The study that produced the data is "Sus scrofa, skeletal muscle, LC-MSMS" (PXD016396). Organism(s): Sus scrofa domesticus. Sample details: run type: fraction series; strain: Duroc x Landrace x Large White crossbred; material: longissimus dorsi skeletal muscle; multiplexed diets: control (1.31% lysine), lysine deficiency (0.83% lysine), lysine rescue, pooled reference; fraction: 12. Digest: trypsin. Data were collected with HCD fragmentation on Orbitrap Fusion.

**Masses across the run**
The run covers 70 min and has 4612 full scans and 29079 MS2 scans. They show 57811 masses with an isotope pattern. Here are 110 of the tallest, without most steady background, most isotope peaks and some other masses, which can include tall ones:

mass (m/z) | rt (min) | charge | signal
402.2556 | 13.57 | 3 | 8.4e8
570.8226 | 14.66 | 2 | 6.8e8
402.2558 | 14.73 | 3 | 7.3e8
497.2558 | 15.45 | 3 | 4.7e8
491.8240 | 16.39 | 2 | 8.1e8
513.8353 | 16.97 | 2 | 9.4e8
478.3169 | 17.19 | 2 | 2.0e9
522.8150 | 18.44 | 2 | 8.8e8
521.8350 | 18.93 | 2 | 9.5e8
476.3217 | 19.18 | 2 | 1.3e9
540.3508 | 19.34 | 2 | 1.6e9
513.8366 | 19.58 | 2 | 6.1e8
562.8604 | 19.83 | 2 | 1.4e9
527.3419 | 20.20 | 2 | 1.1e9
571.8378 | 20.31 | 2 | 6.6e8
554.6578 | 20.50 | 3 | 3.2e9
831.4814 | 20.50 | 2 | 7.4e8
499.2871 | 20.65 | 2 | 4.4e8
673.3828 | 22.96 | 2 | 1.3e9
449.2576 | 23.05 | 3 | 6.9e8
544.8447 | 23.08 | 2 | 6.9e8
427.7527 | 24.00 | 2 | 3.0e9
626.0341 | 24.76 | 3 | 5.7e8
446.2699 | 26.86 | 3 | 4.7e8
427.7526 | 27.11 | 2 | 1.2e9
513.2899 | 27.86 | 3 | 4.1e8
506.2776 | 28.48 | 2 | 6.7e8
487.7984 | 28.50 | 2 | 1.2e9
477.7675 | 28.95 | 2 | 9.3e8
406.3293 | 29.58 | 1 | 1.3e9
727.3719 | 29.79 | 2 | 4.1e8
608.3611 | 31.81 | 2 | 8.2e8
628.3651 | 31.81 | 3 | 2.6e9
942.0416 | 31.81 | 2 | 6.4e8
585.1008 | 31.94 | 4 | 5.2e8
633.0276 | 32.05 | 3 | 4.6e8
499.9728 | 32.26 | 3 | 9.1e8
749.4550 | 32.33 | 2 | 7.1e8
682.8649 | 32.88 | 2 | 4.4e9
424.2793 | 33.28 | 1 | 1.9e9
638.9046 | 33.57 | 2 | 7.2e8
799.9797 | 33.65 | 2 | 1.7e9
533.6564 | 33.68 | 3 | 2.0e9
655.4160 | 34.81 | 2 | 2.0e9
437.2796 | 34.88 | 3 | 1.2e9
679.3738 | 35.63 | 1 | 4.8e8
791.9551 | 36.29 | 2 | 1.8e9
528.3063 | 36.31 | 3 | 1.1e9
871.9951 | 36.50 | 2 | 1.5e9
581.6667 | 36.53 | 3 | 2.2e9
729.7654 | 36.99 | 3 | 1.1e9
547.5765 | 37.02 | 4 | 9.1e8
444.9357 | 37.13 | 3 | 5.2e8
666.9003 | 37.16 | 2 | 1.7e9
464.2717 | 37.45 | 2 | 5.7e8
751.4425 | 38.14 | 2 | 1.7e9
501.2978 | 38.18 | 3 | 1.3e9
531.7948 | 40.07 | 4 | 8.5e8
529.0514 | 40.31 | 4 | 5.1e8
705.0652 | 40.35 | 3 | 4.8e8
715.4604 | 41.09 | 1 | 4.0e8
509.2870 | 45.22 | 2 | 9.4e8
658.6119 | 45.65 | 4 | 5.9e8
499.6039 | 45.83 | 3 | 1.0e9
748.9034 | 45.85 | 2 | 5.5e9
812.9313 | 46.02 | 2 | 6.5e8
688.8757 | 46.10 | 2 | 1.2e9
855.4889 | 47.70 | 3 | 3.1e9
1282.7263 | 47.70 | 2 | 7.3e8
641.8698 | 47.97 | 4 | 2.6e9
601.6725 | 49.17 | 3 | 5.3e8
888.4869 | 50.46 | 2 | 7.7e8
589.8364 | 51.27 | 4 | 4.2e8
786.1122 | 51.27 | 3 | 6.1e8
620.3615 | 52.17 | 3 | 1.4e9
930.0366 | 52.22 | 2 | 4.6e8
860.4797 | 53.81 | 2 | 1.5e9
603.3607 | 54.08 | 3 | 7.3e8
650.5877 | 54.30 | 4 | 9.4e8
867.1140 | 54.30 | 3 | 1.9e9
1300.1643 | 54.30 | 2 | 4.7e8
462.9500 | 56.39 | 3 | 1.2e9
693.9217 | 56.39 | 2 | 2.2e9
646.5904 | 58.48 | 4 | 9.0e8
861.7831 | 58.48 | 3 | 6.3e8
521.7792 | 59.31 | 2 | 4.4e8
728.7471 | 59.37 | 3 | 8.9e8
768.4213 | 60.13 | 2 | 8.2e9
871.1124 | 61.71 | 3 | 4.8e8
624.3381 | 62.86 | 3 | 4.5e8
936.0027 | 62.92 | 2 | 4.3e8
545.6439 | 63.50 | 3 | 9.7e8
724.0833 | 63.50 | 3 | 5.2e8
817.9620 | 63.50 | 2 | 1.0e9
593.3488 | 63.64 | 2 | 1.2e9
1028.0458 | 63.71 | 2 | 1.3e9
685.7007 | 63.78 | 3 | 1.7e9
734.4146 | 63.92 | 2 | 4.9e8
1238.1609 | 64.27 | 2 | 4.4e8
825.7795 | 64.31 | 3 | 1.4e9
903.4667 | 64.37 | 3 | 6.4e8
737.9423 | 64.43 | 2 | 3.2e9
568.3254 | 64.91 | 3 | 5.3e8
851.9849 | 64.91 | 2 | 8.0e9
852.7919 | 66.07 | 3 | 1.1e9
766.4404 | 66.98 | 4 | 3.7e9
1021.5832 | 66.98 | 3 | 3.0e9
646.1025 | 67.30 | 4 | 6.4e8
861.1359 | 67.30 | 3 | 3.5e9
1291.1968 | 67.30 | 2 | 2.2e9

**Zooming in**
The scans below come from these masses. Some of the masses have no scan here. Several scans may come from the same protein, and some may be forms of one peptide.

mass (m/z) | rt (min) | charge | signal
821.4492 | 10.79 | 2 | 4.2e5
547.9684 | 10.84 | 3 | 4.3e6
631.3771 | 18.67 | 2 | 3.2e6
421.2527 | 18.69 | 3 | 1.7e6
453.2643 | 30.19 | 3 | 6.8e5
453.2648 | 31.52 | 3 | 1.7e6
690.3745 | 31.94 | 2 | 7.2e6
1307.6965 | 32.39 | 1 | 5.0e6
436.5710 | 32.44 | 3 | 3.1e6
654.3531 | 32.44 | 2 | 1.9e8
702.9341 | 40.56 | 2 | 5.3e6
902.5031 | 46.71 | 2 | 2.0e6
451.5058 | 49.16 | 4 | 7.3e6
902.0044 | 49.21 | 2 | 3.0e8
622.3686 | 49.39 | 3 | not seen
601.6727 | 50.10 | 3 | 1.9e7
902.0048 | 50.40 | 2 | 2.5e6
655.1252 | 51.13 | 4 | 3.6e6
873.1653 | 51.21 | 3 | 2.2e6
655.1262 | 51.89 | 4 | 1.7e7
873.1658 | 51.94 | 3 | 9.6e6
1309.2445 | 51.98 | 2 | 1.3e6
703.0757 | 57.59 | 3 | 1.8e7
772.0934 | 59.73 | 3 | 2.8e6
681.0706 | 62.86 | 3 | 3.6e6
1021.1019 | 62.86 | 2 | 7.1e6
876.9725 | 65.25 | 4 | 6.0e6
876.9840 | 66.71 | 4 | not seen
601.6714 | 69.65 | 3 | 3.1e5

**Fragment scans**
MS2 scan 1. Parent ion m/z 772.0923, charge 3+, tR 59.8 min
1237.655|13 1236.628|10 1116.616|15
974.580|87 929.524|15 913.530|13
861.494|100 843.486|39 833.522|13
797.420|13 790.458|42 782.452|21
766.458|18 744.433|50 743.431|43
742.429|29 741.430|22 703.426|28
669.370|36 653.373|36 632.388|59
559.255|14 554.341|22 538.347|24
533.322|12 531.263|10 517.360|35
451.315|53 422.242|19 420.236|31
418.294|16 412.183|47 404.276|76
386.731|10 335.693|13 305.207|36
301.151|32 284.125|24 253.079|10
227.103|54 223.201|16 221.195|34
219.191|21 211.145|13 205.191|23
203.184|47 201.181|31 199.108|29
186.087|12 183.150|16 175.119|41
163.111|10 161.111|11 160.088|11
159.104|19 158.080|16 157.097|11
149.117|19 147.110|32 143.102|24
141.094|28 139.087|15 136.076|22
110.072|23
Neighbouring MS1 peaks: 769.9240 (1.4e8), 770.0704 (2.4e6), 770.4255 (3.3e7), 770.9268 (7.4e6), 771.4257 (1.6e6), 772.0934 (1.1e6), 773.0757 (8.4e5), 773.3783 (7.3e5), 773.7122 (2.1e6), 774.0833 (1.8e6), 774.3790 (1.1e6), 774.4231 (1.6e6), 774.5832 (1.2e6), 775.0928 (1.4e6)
Suggested sequence: [+304.2054]-VLN[+0.9840]ASAIPEGQYIDSK[+304.2054] (high, 99%)
From: Myosin-2 (MYH2, Q9TV63)
Assignments: 451.315 y1; 538.347 y2; 653.373 y3; 766.458 y4; 929.524 y5; 404.276 b1; 517.360 b2; 632.388 b3; 703.426 b4; 790.458 b5; 861.494 b6; 974.580 b7; 797.420 y12-H2O^2+; 843.486 b6-H2O; 284.125 int. PEG; 412.183 int. PEGQ; 136.076 Y immonium

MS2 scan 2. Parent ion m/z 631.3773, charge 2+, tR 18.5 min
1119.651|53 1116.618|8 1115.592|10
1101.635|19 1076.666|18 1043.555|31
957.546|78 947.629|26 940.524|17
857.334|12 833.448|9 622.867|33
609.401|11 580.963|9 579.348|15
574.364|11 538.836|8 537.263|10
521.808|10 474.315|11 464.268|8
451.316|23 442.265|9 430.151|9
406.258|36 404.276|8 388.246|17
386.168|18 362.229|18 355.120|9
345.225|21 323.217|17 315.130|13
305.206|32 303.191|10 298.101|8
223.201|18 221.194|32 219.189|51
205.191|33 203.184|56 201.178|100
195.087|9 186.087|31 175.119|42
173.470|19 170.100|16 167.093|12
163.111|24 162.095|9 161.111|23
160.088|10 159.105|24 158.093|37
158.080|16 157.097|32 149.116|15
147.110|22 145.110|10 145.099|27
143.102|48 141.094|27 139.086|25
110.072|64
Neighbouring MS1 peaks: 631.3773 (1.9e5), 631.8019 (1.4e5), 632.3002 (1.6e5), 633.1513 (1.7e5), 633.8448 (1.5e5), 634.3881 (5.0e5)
Suggested sequence: NAEAVK[+304.2054]GLR (high, 99%)
From: Myosin-2 (MYH2, Q9TV63)
Assignments: 175.119 y1; 345.225 y3; 947.629 y6; 474.315 y6^2+; 1076.666 y7; 538.836 y7^2+; 574.364 y8^2+; 186.087 b2; 315.130 b3; 386.168 b4; 298.101 b3-NH3; 957.546 b7-NH3; 158.093 a2; 622.867 p-NH3^2+

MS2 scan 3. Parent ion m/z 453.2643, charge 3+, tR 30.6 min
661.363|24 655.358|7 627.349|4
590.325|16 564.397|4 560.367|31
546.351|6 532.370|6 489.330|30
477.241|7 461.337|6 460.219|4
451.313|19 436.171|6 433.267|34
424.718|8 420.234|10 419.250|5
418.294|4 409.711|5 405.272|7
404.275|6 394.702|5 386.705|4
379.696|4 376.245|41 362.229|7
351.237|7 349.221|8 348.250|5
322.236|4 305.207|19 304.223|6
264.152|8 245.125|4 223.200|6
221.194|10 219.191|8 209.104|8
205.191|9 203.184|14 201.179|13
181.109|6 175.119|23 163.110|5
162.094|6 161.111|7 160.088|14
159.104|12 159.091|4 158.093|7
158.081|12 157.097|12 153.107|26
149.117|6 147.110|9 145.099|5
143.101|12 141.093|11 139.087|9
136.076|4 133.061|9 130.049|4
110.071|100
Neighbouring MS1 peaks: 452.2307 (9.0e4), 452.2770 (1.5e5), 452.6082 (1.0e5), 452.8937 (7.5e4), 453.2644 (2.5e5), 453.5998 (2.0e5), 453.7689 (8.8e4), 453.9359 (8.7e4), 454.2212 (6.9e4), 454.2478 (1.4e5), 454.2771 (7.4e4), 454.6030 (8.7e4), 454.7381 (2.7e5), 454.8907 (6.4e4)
Suggested sequence: [+304.2054]-ALAHALQSSR (high, 99%)
From: Myosin-2 (MYH2, Q9TV63)
Assignments: 175.119 y1; 477.241 y4; 590.325 y5; 661.363 y6; 376.245 b1; 489.330 b2; 560.367 b3; 349.221 b4^2+; 158.093 y1-NH3; 245.125 y2-NH3; 460.219 y4-NH3; 348.250 a1; 461.337 a2; 532.370 a3; 181.109 int. AH-CO; 209.104 int. AH; 110.071 H immonium

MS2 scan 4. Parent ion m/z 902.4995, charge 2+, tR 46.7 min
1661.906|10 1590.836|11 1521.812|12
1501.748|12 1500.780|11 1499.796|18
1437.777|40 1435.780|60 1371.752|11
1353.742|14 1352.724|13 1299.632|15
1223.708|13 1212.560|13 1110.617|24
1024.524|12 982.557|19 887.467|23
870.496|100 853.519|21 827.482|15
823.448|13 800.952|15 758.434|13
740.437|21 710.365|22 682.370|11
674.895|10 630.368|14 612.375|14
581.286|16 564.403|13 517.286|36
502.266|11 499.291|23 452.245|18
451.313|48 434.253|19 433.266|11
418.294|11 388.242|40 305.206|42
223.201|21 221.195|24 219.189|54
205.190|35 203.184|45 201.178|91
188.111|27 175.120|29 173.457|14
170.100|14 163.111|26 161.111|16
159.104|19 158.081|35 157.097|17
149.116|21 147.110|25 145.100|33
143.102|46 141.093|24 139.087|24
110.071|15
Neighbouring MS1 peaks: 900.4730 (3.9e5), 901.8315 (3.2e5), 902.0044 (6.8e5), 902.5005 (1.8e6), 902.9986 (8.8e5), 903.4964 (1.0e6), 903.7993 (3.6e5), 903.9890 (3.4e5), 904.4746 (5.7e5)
Suggested sequence: no reliable match

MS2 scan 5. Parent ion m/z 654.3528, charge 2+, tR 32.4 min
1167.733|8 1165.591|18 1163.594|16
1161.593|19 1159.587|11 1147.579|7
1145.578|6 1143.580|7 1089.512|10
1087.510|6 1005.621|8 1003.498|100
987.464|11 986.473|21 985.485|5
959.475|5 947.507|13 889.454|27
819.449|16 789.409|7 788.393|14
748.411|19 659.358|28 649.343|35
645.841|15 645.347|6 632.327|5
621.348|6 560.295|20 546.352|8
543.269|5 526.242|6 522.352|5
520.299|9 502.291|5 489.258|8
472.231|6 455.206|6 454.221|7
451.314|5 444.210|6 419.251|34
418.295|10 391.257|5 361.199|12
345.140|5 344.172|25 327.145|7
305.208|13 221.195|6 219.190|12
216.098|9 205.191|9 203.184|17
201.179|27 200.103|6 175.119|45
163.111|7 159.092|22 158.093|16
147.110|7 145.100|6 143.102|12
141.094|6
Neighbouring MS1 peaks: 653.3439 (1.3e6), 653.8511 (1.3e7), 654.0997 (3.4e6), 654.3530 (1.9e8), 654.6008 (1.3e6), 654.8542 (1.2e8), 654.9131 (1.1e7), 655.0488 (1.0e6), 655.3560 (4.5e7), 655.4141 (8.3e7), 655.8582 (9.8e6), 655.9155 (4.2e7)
Suggested sequence: [+304.2054]-NTEVAQWR (high, 99%)
From: Myosin-2 (MYH2, Q9TV63)
Assignments: 175.119 y1; 361.199 y2; 489.258 y3; 560.295 y4; 659.358 y5; 788.393 y6; 889.454 y7; 419.251 b1; 520.299 b2; 649.343 b3; 748.411 b4; 819.449 b5; 947.507 b6; 158.093 y1-NH3; 344.172 y2-NH3; 472.231 y3-NH3; 543.269 y4-NH3; 502.291 b2-H2O; 632.327 b3-NH3; 391.257 a1; 621.348 a3; 645.347 p-H2O^2+; 645.841 p-NH3^2+; 200.103 int. AQ; 159.092 W immonium

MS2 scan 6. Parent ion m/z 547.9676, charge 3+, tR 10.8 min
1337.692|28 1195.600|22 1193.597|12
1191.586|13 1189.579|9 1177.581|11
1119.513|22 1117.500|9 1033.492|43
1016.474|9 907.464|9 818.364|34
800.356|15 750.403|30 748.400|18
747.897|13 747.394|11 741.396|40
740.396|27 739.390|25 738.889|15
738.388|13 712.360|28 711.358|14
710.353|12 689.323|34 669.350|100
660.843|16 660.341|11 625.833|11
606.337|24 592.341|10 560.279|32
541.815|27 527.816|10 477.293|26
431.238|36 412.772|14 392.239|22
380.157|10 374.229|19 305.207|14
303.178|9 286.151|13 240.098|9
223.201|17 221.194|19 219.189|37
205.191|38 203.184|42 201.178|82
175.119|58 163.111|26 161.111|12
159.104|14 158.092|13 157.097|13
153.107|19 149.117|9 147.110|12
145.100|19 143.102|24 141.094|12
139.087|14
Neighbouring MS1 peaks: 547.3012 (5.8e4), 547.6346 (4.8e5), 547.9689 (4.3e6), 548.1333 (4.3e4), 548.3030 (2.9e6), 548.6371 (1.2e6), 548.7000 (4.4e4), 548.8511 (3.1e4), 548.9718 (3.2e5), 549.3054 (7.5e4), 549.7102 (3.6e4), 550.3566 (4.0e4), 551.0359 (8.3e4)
Suggested sequence: [+304.2054]-SK[+304.2054]EEEQQR (high, 99%)
From: Myosin-2 (MYH2, Q9TV63)
Assignments: 175.119 y1; 303.178 y2; 431.238 y3; 560.279 y4; 689.323 y5; 818.364 y6; 625.833 y7^2+; 392.239 b1; 412.772 b2^2+; 477.293 b3^2+; 541.815 b4^2+; 606.337 b5^2+; 158.092 y1-NH3; 286.151 y2-NH3; 800.356 y6-H2O

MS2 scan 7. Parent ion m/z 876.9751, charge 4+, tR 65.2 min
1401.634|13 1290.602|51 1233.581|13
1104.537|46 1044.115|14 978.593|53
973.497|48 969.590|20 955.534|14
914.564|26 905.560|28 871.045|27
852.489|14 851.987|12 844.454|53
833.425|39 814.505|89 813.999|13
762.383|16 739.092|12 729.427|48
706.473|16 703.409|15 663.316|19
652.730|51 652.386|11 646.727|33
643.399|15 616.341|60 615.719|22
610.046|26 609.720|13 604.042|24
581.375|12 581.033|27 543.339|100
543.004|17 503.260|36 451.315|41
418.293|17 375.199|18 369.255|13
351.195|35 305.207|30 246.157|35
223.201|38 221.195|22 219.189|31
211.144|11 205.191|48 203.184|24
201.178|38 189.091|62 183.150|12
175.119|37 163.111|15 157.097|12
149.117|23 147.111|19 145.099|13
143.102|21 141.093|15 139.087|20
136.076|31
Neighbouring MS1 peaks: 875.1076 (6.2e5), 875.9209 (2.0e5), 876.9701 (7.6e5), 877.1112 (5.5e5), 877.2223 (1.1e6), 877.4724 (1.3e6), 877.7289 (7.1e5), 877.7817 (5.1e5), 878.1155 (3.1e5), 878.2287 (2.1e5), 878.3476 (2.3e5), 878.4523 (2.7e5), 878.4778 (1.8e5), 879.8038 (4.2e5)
Suggested sequence: [+304.2054]-K[+304.2054]K[+304.2054]LETDISQMQGEMEDILQEAR (high, 99%)
From: Myosin-2 (MYH2, Q9TV63)
Assignments: 175.119 y1; 246.157 y2; 375.199 y3; 503.260 y4; 616.341 y5; 729.427 y6; 844.454 y7; 973.497 y8; 1104.537 y9; 1233.581 y10; 1290.602 y11; 369.255 b1^2+; 706.473 b4^2+; 814.505 b6^2+; 543.339 b6^3+; 871.045 b7^2+; 581.033 b7^3+; 914.564 b8^2+; 610.046 b8^3+; 978.593 b9^2+; 652.730 b9^3+; 1044.115 b10^2+; 739.092 b11^3+; 1401.634 y12-NH3; 905.560 b8-H2O^2+; 969.590 b9-H2O^2+

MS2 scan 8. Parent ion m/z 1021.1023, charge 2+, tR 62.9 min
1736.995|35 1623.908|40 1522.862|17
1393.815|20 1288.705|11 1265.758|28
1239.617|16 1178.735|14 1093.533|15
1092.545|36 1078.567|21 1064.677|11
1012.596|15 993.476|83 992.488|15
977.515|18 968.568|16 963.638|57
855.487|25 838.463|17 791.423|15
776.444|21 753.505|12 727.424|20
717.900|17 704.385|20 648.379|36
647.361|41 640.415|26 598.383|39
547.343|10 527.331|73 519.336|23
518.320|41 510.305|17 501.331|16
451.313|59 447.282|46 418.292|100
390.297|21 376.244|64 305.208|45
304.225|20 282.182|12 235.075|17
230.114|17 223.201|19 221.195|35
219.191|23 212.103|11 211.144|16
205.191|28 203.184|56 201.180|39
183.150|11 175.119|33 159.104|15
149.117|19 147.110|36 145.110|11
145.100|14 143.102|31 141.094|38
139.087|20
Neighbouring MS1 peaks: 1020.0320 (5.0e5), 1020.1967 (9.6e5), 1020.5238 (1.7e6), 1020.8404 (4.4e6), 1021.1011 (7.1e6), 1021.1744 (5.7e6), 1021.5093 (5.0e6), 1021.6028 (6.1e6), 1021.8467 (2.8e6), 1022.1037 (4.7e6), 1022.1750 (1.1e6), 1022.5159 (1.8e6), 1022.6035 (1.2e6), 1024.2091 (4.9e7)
Suggested sequence: [+304.2054]-LTEQSNTPLLLPLAAR (high, 99%)
From: Mitogen-activated protein kinase kinase kinase 20 (MAP3K20, A0A8D1PUC0)
Assignments: 175.119 y1; 527.331 y5; 640.415 y6; 753.505 y7; 963.638 y9; 1064.677 y10; 1178.735 y11; 1265.758 y12; 1393.815 y13; 1522.862 y14; 1623.908 y15; 418.292 b1; 648.379 b3; 776.444 b4; 977.515 b6; 1078.567 b7; 1288.705 b9; 510.305 y5-NH3; 501.331 b2-H2O; 390.297 a1; 1012.596 p-NH3^2+; 282.182 int. PLA

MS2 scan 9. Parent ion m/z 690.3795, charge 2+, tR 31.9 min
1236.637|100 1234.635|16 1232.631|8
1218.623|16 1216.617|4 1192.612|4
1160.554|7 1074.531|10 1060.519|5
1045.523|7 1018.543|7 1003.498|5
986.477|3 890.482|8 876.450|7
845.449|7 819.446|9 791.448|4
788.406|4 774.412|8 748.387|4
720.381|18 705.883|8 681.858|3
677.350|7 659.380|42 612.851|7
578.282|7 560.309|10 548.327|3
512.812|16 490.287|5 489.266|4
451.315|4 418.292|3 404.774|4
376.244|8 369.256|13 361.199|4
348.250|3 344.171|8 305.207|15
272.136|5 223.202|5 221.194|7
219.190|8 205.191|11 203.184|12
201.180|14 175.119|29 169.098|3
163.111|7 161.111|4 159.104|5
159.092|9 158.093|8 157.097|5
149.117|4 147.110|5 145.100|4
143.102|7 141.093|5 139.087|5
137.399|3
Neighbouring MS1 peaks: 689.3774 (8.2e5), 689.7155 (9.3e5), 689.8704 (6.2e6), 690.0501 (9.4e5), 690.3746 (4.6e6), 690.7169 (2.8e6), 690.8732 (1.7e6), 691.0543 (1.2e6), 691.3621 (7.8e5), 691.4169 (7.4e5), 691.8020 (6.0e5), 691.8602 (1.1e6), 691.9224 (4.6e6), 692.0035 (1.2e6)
Suggested sequence: [+304.2054]-ANTEVAQWR picked at isotope +1 (fairly high, 90%)
From: Myosin-2 (MYH2, Q9TV63)
Assignments: 175.119 y1; 361.199 y2; 489.266 y3; 788.406 y6; 1003.498 y8; 376.244 b1; 490.287 b2; 720.381 b4; 819.446 b5; 890.482 b6; 1018.543 b7; 158.093 y1-NH3; 344.171 y2-NH3; 272.136 y4-NH3^2+; 986.477 y8-NH3; 348.250 a1; 159.092 W immonium

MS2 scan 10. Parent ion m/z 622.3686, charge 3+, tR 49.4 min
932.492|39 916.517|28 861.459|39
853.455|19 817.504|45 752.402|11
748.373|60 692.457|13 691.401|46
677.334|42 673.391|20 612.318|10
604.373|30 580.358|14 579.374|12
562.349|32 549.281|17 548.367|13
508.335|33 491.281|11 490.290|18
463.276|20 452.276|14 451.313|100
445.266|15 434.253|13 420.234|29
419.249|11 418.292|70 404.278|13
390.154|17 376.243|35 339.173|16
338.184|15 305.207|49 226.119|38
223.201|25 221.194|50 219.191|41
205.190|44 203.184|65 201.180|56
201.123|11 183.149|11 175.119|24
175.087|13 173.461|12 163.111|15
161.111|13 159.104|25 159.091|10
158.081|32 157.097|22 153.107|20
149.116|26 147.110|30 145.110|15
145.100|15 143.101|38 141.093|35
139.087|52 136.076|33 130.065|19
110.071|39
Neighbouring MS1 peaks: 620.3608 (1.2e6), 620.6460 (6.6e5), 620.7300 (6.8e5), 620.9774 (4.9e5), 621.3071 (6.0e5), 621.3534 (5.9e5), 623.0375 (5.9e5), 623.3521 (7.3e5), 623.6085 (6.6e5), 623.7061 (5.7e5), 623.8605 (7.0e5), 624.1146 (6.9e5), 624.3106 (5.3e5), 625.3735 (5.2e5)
Suggested sequence: [+304.2054]-DEQALAIQLQK[+304.2054] (low, 50%); alternatively [+304.2054]-DEQALALQLQK[+304.2054] (low, 50%)
From: Myosin-2 (MYH2, Q9TV63)
Assignments (first sequence): 451.313 y1; 579.374 y2; 692.457 y3; 420.234 b1; 549.281 b2; 677.334 b3; 748.373 b4; 861.459 b5; 932.492 b6; 562.349 y2-NH3

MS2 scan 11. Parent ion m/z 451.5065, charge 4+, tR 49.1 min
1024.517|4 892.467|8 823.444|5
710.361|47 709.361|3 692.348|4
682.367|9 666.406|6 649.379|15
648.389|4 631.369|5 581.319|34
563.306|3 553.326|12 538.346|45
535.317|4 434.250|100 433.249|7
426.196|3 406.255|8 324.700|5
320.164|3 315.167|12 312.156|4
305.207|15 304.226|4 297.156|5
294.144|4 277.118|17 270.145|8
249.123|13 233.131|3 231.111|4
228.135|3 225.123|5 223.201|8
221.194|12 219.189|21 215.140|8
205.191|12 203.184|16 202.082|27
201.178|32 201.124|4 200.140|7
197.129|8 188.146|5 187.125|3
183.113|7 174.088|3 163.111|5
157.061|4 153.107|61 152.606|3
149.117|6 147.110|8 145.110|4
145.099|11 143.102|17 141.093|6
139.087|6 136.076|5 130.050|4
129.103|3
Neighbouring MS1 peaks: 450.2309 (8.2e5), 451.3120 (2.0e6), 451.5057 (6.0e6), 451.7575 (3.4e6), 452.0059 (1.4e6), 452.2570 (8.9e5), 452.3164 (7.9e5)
Suggested sequence: [+304.2054]-EFEISNLQSK[+304.2054] (low, 50%); alternatively [+304.2054]-EFELSNLQSK[+304.2054] (low, 50%)
From: Myosin-2 (MYH2, Q9TV63)
Assignments (first sequence): 538.346 y2; 666.406 y3; 434.250 b1; 581.319 b2; 710.361 b3; 823.444 b4; 1024.517 b6; 648.389 y3-H2O; 649.379 y3-NH3; 324.700 y3-H2O^2+; 563.306 b2-H2O; 692.348 b3-H2O; 892.467 b5-H2O; 406.255 a1; 553.326 a2; 682.367 a3; 174.088 int. SN-CO; 202.082 int. SN; 249.123 int. FE-CO; 277.118 int. FE; 297.156 int. ISN-H2O; 315.167 int. ISN

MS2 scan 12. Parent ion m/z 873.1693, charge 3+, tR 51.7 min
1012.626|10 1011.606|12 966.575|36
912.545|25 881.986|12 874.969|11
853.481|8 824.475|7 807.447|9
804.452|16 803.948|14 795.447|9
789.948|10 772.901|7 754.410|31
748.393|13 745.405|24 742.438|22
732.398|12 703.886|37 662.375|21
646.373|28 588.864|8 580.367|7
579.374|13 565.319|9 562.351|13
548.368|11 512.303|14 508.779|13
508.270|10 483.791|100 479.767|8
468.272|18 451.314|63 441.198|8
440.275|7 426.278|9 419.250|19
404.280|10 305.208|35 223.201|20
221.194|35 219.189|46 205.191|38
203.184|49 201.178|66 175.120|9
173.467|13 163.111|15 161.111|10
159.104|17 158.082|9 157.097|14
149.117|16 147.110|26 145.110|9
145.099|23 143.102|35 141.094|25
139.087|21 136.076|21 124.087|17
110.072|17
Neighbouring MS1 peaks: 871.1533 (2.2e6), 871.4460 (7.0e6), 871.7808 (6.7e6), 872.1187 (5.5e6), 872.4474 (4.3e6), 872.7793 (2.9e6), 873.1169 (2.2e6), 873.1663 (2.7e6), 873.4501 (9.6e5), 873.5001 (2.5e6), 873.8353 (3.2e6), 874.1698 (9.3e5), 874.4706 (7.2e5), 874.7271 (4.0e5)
Suggested sequence: [+304.2054]-NK[+304.2054]DPLN[+0.9840]DTVVGLYQK[+304.2054] (high, 98%)
From: Myosin-2 (MYH2, Q9TV63)
Assignments: 451.314 y1; 579.374 y2; 742.438 y3; 912.545 y5; 1011.606 y6; 419.250 b1; 426.278 b2^2+; 966.575 b3; 483.791 b3^2+; 588.864 b5^2+; 646.373 b6^2+; 703.886 b7^2+; 754.410 b8^2+; 803.948 b9^2+; 853.481 b10^2+; 881.986 b11^2+; 562.351 y2-NH3; 874.969 y13-H2O^2+; 745.405 b8-H2O^2+; 441.198 int. DPLN[+0.9840]; 136.076 Y immonium; 804.452 b9^2+ isotope

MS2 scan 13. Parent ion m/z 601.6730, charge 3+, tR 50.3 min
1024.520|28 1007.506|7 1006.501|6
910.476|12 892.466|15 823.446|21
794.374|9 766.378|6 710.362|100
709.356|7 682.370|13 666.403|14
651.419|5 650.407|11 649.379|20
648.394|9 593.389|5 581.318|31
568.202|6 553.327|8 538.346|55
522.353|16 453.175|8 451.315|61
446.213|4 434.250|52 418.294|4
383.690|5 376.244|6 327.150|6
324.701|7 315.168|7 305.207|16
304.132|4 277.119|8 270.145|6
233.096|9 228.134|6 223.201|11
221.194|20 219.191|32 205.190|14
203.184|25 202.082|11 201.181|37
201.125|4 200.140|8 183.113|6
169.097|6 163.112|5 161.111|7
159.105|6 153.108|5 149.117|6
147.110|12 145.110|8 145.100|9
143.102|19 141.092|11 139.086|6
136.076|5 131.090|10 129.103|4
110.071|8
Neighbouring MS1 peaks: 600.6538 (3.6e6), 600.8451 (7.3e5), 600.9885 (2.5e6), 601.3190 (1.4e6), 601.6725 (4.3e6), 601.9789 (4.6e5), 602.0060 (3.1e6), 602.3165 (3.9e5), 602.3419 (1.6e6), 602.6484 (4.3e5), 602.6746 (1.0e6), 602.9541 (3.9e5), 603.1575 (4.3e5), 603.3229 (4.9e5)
Suggested sequence: [+304.2054]-EFEISNLQSK[+304.2054] (low, 50%); alternatively [+304.2054]-EFELSNLQSK[+304.2054] (low, 50%)
From: Myosin-2 (MYH2, Q9TV63)
Assignments (first sequence): 451.315 y1; 538.346 y2; 666.403 y3; 434.250 b1; 581.318 b2; 710.362 b3; 823.446 b4; 910.476 b5; 1024.520 b6; 648.394 y3-H2O; 649.379 y3-NH3; 324.701 y3-H2O^2+; 892.466 b5-H2O; 1006.501 b6-H2O; 553.327 a2; 682.370 a3; 202.082 int. SN; 228.134 int. NL; 277.119 int. FE; 305.207 whole tag; 1007.506 b6-H2O isotope

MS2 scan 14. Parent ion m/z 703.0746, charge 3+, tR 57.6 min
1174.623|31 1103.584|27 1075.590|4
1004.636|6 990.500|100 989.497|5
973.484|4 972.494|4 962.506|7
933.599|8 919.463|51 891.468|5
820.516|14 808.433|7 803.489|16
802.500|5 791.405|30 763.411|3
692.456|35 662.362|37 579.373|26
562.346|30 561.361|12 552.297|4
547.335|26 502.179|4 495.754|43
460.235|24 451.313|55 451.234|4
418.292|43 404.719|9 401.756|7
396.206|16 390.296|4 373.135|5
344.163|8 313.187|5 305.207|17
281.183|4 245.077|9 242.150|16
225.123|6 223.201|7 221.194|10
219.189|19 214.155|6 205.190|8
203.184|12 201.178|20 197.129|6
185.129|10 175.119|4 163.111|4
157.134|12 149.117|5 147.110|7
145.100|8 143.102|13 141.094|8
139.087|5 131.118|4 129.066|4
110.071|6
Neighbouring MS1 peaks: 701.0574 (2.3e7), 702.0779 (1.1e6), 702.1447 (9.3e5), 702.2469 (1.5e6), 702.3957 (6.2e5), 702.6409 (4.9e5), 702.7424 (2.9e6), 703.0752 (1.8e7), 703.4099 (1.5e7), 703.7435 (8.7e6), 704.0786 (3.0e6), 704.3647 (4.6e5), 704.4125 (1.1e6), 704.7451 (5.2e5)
Suggested sequence: [+304.2054]-IEDEQALAIQLQK[+304.2054] (low, 50%); alternatively [+304.2054]-IEDEQALALQLQK[+304.2054] (low, 50%)
From: Myosin-2 (MYH2, Q9TV63)
Assignments (first sequence): 451.313 y1; 579.373 y2; 692.456 y3; 820.516 y4; 933.599 y5; 1004.636 y6; 418.292 b1; 547.335 b2; 662.362 b3; 791.405 b4; 919.463 b5; 990.500 b6; 1103.584 b7; 1174.623 b8; 561.361 y2-H2O; 562.346 y2-NH3; 802.500 y4-H2O; 803.489 y4-NH3; 972.494 b6-H2O; 390.296 a1; 763.411 a4; 891.468 a5; 962.506 a6; 1075.590 a7; 157.134 int. AL-CO; 185.129 int. AL; 214.155 int. IQ-CO; 242.150 int. IQ; 245.077 int. ED; 313.187 int. QAL; 373.135 int. DEQ; 502.179 int. EDEQ

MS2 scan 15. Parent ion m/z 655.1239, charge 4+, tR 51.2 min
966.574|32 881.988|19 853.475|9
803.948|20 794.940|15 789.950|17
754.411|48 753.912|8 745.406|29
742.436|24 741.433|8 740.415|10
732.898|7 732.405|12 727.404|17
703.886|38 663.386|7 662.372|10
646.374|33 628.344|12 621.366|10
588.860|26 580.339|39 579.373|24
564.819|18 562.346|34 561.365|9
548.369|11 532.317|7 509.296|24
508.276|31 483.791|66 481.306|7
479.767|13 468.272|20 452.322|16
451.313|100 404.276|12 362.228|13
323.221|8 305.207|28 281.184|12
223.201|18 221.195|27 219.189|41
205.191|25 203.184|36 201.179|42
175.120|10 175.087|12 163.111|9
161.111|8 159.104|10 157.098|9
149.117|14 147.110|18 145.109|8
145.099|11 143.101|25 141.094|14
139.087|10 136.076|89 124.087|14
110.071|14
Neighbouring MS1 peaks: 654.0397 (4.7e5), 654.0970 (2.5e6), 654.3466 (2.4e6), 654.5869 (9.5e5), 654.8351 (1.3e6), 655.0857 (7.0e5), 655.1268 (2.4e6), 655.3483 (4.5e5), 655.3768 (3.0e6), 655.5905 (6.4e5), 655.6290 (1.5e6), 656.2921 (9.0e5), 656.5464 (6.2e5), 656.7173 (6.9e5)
The same neutral mass as scan 12, at another charge. The peaks in common include scan 12's b7^2+, b8^2+, b9^2+, b10^2+, b11^2+, y1, y2 and y3.
Suggested sequence: [+304.2054]-NK[+304.2054]DPLN[+0.9840]DTVVGLYQK[+304.2054] (high, 98%)
From: Myosin-2 (MYH2, Q9TV63)
Assignments: 451.313 y1; 579.373 y2; 742.436 y3; 966.574 b3; 483.791 b3^2+; 532.317 b4^2+; 588.860 b5^2+; 646.374 b6^2+; 703.886 b7^2+; 754.411 b8^2+; 803.948 b9^2+; 853.475 b10^2+; 881.988 b11^2+; 561.365 y2-H2O; 562.346 y2-NH3; 745.406 b8-H2O^2+; 794.940 b9-H2O^2+; 157.098 int. VG; 136.076 Y immonium

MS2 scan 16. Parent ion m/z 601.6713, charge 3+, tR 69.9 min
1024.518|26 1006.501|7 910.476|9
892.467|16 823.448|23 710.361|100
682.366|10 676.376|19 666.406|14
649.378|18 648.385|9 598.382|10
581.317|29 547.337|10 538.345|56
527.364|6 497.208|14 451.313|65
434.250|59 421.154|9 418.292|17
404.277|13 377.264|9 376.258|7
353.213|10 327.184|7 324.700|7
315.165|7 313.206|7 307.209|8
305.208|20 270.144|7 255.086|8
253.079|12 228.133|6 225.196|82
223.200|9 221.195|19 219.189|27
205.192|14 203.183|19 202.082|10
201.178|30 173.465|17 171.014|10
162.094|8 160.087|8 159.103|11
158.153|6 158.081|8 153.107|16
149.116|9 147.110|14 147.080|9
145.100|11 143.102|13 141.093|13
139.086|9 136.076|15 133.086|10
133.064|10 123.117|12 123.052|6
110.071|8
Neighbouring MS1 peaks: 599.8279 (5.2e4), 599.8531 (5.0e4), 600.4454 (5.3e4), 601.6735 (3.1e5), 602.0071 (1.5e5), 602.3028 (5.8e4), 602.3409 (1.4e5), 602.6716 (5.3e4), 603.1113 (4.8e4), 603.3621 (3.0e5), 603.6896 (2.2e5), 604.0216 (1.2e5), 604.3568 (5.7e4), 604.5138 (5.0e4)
Suggested sequence: [+304.2054]-EFEISNLQSK[+304.2054] (low, 50%); alternatively [+304.2054]-EFELSNLQSK[+304.2054] (low, 50%)
From: Myosin-2 (MYH2, Q9TV63)
Assignments (first sequence): 451.313 y1; 538.345 y2; 666.406 y3; 547.337 y7^2+; 434.250 b1; 581.317 b2; 710.361 b3; 823.448 b4; 910.476 b5; 1024.518 b6; 648.385 y3-H2O; 649.378 y3-NH3; 324.700 y3-H2O^2+; 676.376 y9-H2O^2+; 892.467 b5-H2O; 1006.501 b6-H2O; 682.366 a3; 202.082 int. SN; 228.133 int. NL; 315.165 int. ISN; 305.208 whole tag

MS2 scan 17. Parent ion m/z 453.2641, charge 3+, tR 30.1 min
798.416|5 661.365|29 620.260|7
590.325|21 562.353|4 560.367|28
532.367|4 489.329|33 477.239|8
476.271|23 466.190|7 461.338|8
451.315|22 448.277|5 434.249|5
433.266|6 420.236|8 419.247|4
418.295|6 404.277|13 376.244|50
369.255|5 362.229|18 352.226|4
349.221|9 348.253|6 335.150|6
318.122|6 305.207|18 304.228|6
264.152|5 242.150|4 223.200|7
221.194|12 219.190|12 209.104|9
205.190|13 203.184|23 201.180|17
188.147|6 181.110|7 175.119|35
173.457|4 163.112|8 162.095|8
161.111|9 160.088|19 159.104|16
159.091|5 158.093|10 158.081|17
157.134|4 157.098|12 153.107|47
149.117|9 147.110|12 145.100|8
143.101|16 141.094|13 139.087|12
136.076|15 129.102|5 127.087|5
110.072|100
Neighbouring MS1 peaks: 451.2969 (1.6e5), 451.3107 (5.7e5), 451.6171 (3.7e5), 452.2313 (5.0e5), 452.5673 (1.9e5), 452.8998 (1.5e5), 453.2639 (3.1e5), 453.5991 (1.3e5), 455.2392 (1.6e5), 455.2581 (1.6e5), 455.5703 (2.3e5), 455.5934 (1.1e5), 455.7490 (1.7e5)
The same precursor as scan 3. The peaks in common include scan 3's b1, b2, b3, b4^2+, y1, y4, y5 and y6.
Suggested sequence: [+304.2054]-ALAHALQSSR (high, 99%)
From: Myosin-2 (MYH2, Q9TV63)
Assignments: 175.119 y1; 477.239 y4; 590.325 y5; 661.365 y6; 798.416 y7; 376.244 b1; 489.329 b2; 560.367 b3; 349.221 b4^2+; 158.093 y1-NH3; 348.253 a1; 461.338 a2; 532.367 a3; 110.072 H immonium

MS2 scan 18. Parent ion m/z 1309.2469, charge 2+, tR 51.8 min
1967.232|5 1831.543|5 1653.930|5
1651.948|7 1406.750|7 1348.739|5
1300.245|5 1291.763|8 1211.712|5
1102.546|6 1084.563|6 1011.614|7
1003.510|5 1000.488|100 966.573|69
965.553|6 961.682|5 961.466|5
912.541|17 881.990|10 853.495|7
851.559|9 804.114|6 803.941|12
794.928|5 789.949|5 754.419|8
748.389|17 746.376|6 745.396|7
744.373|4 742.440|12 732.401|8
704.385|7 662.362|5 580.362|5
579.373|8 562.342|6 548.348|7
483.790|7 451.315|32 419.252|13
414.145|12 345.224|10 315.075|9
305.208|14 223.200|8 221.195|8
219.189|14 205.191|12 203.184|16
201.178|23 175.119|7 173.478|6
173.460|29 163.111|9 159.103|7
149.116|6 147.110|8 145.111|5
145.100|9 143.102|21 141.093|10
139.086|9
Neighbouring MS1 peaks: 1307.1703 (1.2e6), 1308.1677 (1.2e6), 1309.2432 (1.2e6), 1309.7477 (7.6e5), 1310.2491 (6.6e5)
Same neutral mass as scan 12, in a different charge state and at about the same time. Recurring here: scan 12's b9^2+, b10^2+, b11^2+, y1, y2, y3, y5 and y6.
Suggested sequence: [+304.2054]-NK[+304.2054]DPLN[+0.9840]DTVVGLYQK[+304.2054] (fairly high, 95%)
From: Myosin-2 (MYH2, Q9TV63)
Assignments: 451.315 y1; 579.373 y2; 742.440 y3; 912.541 y5; 1011.614 y6; 1211.712 y8; 1651.948 y12; 419.252 b1; 851.559 b2; 966.573 b3; 1291.763 b6; 1406.750 b7; 754.419 b8^2+; 803.941 b9^2+; 853.495 b10^2+; 881.990 b11^2+; 562.342 y2-NH3; 745.396 b8-H2O^2+; 794.928 b9-H2O^2+; 1300.245 p-H2O^2+

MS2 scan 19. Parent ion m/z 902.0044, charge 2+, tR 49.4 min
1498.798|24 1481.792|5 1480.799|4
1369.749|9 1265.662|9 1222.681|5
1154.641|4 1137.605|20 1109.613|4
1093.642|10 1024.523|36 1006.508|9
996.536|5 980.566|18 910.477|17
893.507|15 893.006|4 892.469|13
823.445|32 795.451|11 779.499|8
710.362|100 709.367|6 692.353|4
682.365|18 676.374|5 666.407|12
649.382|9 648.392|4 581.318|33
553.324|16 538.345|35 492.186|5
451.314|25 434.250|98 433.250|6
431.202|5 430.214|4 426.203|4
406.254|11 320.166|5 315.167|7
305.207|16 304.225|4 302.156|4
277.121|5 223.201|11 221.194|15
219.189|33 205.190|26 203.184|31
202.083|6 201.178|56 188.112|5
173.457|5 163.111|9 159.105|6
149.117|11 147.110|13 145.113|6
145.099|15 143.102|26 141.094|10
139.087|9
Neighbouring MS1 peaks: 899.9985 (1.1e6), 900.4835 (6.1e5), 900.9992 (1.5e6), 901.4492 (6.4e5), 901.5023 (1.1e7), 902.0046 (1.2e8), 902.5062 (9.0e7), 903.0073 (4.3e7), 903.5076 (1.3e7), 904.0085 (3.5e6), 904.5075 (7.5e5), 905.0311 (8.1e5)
Suggested sequence: [+304.2054]-EFEISNLQSK[+304.2054] (low, 50%); alternatively [+304.2054]-EFELSNLQSK[+304.2054] (low, 50%)
From: Myosin-2 (MYH2, Q9TV63)
Assignments (first sequence): 451.314 y1; 538.345 y2; 666.407 y3; 779.499 y4; 980.566 y6; 1093.642 y7; 1222.681 y8; 1369.749 y9; 434.250 b1; 581.318 b2; 710.362 b3; 823.445 b4; 910.477 b5; 1024.523 b6; 1137.605 b7; 1265.662 b8; 648.392 y3-H2O; 649.382 y3-NH3; 676.374 y9-H2O^2+; 692.353 b3-H2O; 892.469 b5-H2O; 1006.508 b6-H2O; 406.254 a1; 553.324 a2; 682.365 a3; 795.451 a4; 1109.613 a7; 893.006 p-H2O^2+; 893.507 p-NH3^2+; 202.083 int. SN; 315.167 int. ISN

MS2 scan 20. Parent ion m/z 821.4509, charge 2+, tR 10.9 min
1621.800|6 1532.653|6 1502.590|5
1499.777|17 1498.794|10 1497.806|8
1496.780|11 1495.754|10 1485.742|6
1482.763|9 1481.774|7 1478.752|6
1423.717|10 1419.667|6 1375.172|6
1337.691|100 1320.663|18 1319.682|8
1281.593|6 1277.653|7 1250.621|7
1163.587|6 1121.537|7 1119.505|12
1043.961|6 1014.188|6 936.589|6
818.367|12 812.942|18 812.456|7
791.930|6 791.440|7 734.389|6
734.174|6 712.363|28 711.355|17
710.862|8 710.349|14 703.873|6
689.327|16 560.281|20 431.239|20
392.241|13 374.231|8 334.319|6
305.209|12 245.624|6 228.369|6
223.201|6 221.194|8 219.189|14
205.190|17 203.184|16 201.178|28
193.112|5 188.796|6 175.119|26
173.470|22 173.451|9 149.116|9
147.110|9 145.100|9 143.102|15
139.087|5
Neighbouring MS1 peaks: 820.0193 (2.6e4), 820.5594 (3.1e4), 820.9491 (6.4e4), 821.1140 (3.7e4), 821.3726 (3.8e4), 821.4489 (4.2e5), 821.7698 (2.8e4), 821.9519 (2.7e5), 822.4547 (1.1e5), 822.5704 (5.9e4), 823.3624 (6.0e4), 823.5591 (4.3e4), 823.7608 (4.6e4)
Same neutral mass as scan 6, in a different charge state and at about the same time. The peaks in common include scan 6's b1, y1, y3, y4, y5 and y6.
Suggested sequence: [+304.2054]-SK[+304.2054]EEEQQR (high, 98%)
From: Myosin-2 (MYH2, Q9TV63)
Assignments: 175.119 y1; 431.239 y3; 560.281 y4; 689.327 y5; 818.367 y6; 392.241 b1; 734.389 b7^2+; 812.456 p-H2O^2+; 812.942 p-NH3^2+

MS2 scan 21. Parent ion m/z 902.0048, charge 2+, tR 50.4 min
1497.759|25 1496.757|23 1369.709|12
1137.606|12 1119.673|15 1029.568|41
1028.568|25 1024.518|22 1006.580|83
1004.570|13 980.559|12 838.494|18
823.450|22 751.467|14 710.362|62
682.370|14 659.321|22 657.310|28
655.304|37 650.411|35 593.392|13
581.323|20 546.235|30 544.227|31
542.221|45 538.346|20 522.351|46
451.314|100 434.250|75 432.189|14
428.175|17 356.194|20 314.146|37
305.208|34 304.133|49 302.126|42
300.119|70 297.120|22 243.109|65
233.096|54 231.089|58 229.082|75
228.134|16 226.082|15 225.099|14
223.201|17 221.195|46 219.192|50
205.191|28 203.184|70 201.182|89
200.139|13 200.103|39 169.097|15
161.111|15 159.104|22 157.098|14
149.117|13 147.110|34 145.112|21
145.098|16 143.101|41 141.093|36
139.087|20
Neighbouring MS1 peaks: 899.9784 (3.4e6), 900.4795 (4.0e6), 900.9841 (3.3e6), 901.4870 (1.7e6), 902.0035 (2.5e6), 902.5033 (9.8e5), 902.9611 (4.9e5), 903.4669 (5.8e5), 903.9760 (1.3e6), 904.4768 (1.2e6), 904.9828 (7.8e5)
Suggested sequence: [+304.2054]-EFEISNLQSK[+304.2054] (low, 50%); alternatively [+304.2054]-EFELSNLQSK[+304.2054] (low, 50%)
From: Myosin-2 (MYH2, Q9TV63)
Assignments (first sequence): 451.314 y1; 538.346 y2; 980.559 y6; 434.250 b1; 581.323 b2; 710.362 b3; 823.450 b4; 1024.518 b6; 1137.606 b7; 682.370 a3

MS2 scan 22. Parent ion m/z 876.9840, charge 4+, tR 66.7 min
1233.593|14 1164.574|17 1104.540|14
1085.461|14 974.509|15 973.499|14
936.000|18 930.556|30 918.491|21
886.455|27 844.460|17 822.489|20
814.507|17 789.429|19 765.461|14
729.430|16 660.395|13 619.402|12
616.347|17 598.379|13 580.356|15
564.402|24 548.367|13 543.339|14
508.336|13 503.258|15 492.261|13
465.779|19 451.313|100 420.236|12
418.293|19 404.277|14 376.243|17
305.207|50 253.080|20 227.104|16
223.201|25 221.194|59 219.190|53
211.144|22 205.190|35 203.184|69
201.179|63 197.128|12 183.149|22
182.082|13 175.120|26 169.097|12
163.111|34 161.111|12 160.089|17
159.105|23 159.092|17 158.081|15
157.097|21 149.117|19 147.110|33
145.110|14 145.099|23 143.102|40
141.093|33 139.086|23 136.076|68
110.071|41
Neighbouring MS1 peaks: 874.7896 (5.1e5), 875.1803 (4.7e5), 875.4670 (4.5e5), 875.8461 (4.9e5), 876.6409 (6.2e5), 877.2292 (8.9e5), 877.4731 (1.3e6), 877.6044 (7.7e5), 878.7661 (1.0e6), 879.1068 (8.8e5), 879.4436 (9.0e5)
The same precursor as scan 7, but 2 min later. Recurring here: scan 7's y1, y4, y5, y6, y7, y8, y9 and y10.
Suggested sequence: [+304.2054]-K[+304.2054]K[+304.2054]LETDISQMQGEMEDILQEAR (fairly high, 90%)
From: Myosin-2 (MYH2, Q9TV63)
Assignments: 175.120 y1; 503.258 y4; 616.347 y5; 729.430 y6; 844.460 y7; 973.499 y8; 1104.540 y9; 1233.593 y10; 814.507 b6^2+; 543.339 b6^3+; 974.509 y8 isotope

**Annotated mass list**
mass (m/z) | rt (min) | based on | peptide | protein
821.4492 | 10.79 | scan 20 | [+304.2054]-SK[+304.2054]EEEQQR | MYH2
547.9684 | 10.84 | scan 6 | [+304.2054]-SK[+304.2054]EEEQQR | MYH2
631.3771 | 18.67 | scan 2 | NAEAVK[+304.2054]GLR | MYH2
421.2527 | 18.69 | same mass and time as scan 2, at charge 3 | NAEAVK[+304.2054]GLR | MYH2
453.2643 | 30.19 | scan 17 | [+304.2054]-ALAHALQSSR | MYH2
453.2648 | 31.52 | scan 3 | [+304.2054]-ALAHALQSSR | MYH2
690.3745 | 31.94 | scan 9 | [+304.2054]-ANTEVAQWR picked at isotope +1 | MYH2
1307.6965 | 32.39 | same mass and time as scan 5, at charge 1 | [+304.2054]-NTEVAQWR | MYH2
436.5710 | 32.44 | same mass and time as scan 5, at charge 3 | [+304.2054]-NTEVAQWR | MYH2
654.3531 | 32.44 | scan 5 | [+304.2054]-NTEVAQWR | MYH2
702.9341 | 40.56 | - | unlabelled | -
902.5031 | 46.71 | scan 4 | unlabelled | -
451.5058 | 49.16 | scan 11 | [+304.2054]-EFEISNLQSK[+304.2054] (I or L uncertain) | MYH2
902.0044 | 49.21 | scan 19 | [+304.2054]-EFEISNLQSK[+304.2054] (I or L uncertain) | MYH2
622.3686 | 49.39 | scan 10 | [+304.2054]-DEQALAIQLQK[+304.2054] (I or L uncertain) | MYH2
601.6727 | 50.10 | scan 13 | [+304.2054]-EFEISNLQSK[+304.2054] (I or L uncertain) | MYH2
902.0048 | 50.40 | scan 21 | [+304.2054]-EFEISNLQSK[+304.2054] (I or L uncertain) | MYH2
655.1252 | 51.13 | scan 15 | [+304.2054]-NK[+304.2054]DPLN[+0.9840]DTVVGLYQK[+304.2054] | MYH2
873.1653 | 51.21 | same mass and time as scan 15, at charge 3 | [+304.2054]-NK[+304.2054]DPLN[+0.9840]DTVVGLYQK[+304.2054] | MYH2
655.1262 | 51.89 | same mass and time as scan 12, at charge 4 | [+304.2054]-NK[+304.2054]DPLN[+0.9840]DTVVGLYQK[+304.2054] | MYH2
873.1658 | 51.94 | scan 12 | [+304.2054]-NK[+304.2054]DPLN[+0.9840]DTVVGLYQK[+304.2054] | MYH2
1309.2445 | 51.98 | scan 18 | [+304.2054]-NK[+304.2054]DPLN[+0.9840]DTVVGLYQK[+304.2054] | MYH2
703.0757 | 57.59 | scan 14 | [+304.2054]-IEDEQALAIQLQK[+304.2054] (I or L uncertain) | MYH2
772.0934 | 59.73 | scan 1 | [+304.2054]-VLN[+0.9840]ASAIPEGQYIDSK[+304.2054] | MYH2
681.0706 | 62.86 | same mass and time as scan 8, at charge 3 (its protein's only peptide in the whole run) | [+304.2054]-LTEQSNTPLLLPLAAR | MAP3K20 (rests on one peptide)
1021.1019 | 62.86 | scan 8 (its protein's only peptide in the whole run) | [+304.2054]-LTEQSNTPLLLPLAAR | MAP3K20 (rests on one peptide)
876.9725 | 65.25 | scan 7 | [+304.2054]-K[+304.2054]K[+304.2054]LETDISQMQGEMEDILQEAR | MYH2
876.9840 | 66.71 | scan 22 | [+304.2054]-K[+304.2054]K[+304.2054]LETDISQMQGEMEDILQEAR | MYH2
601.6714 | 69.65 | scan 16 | [+304.2054]-EFEISNLQSK[+304.2054] (I or L uncertain) | MYH2

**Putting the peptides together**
- Scans 1, 2, 3, 5, 6, 7, 9, 10, 11, 12, 13, 14, 15, 16, 17, 18, 19, 20, 21 and 22: 11 peptides of Myosin-2 (MYH2, Q9TV63). These scans cover residues 600-614, 728-743, 1088-1110, 1265-1272, 1332-1341, 1368-1376, 1732-1753 and 1837-1845 of its 1939 residues.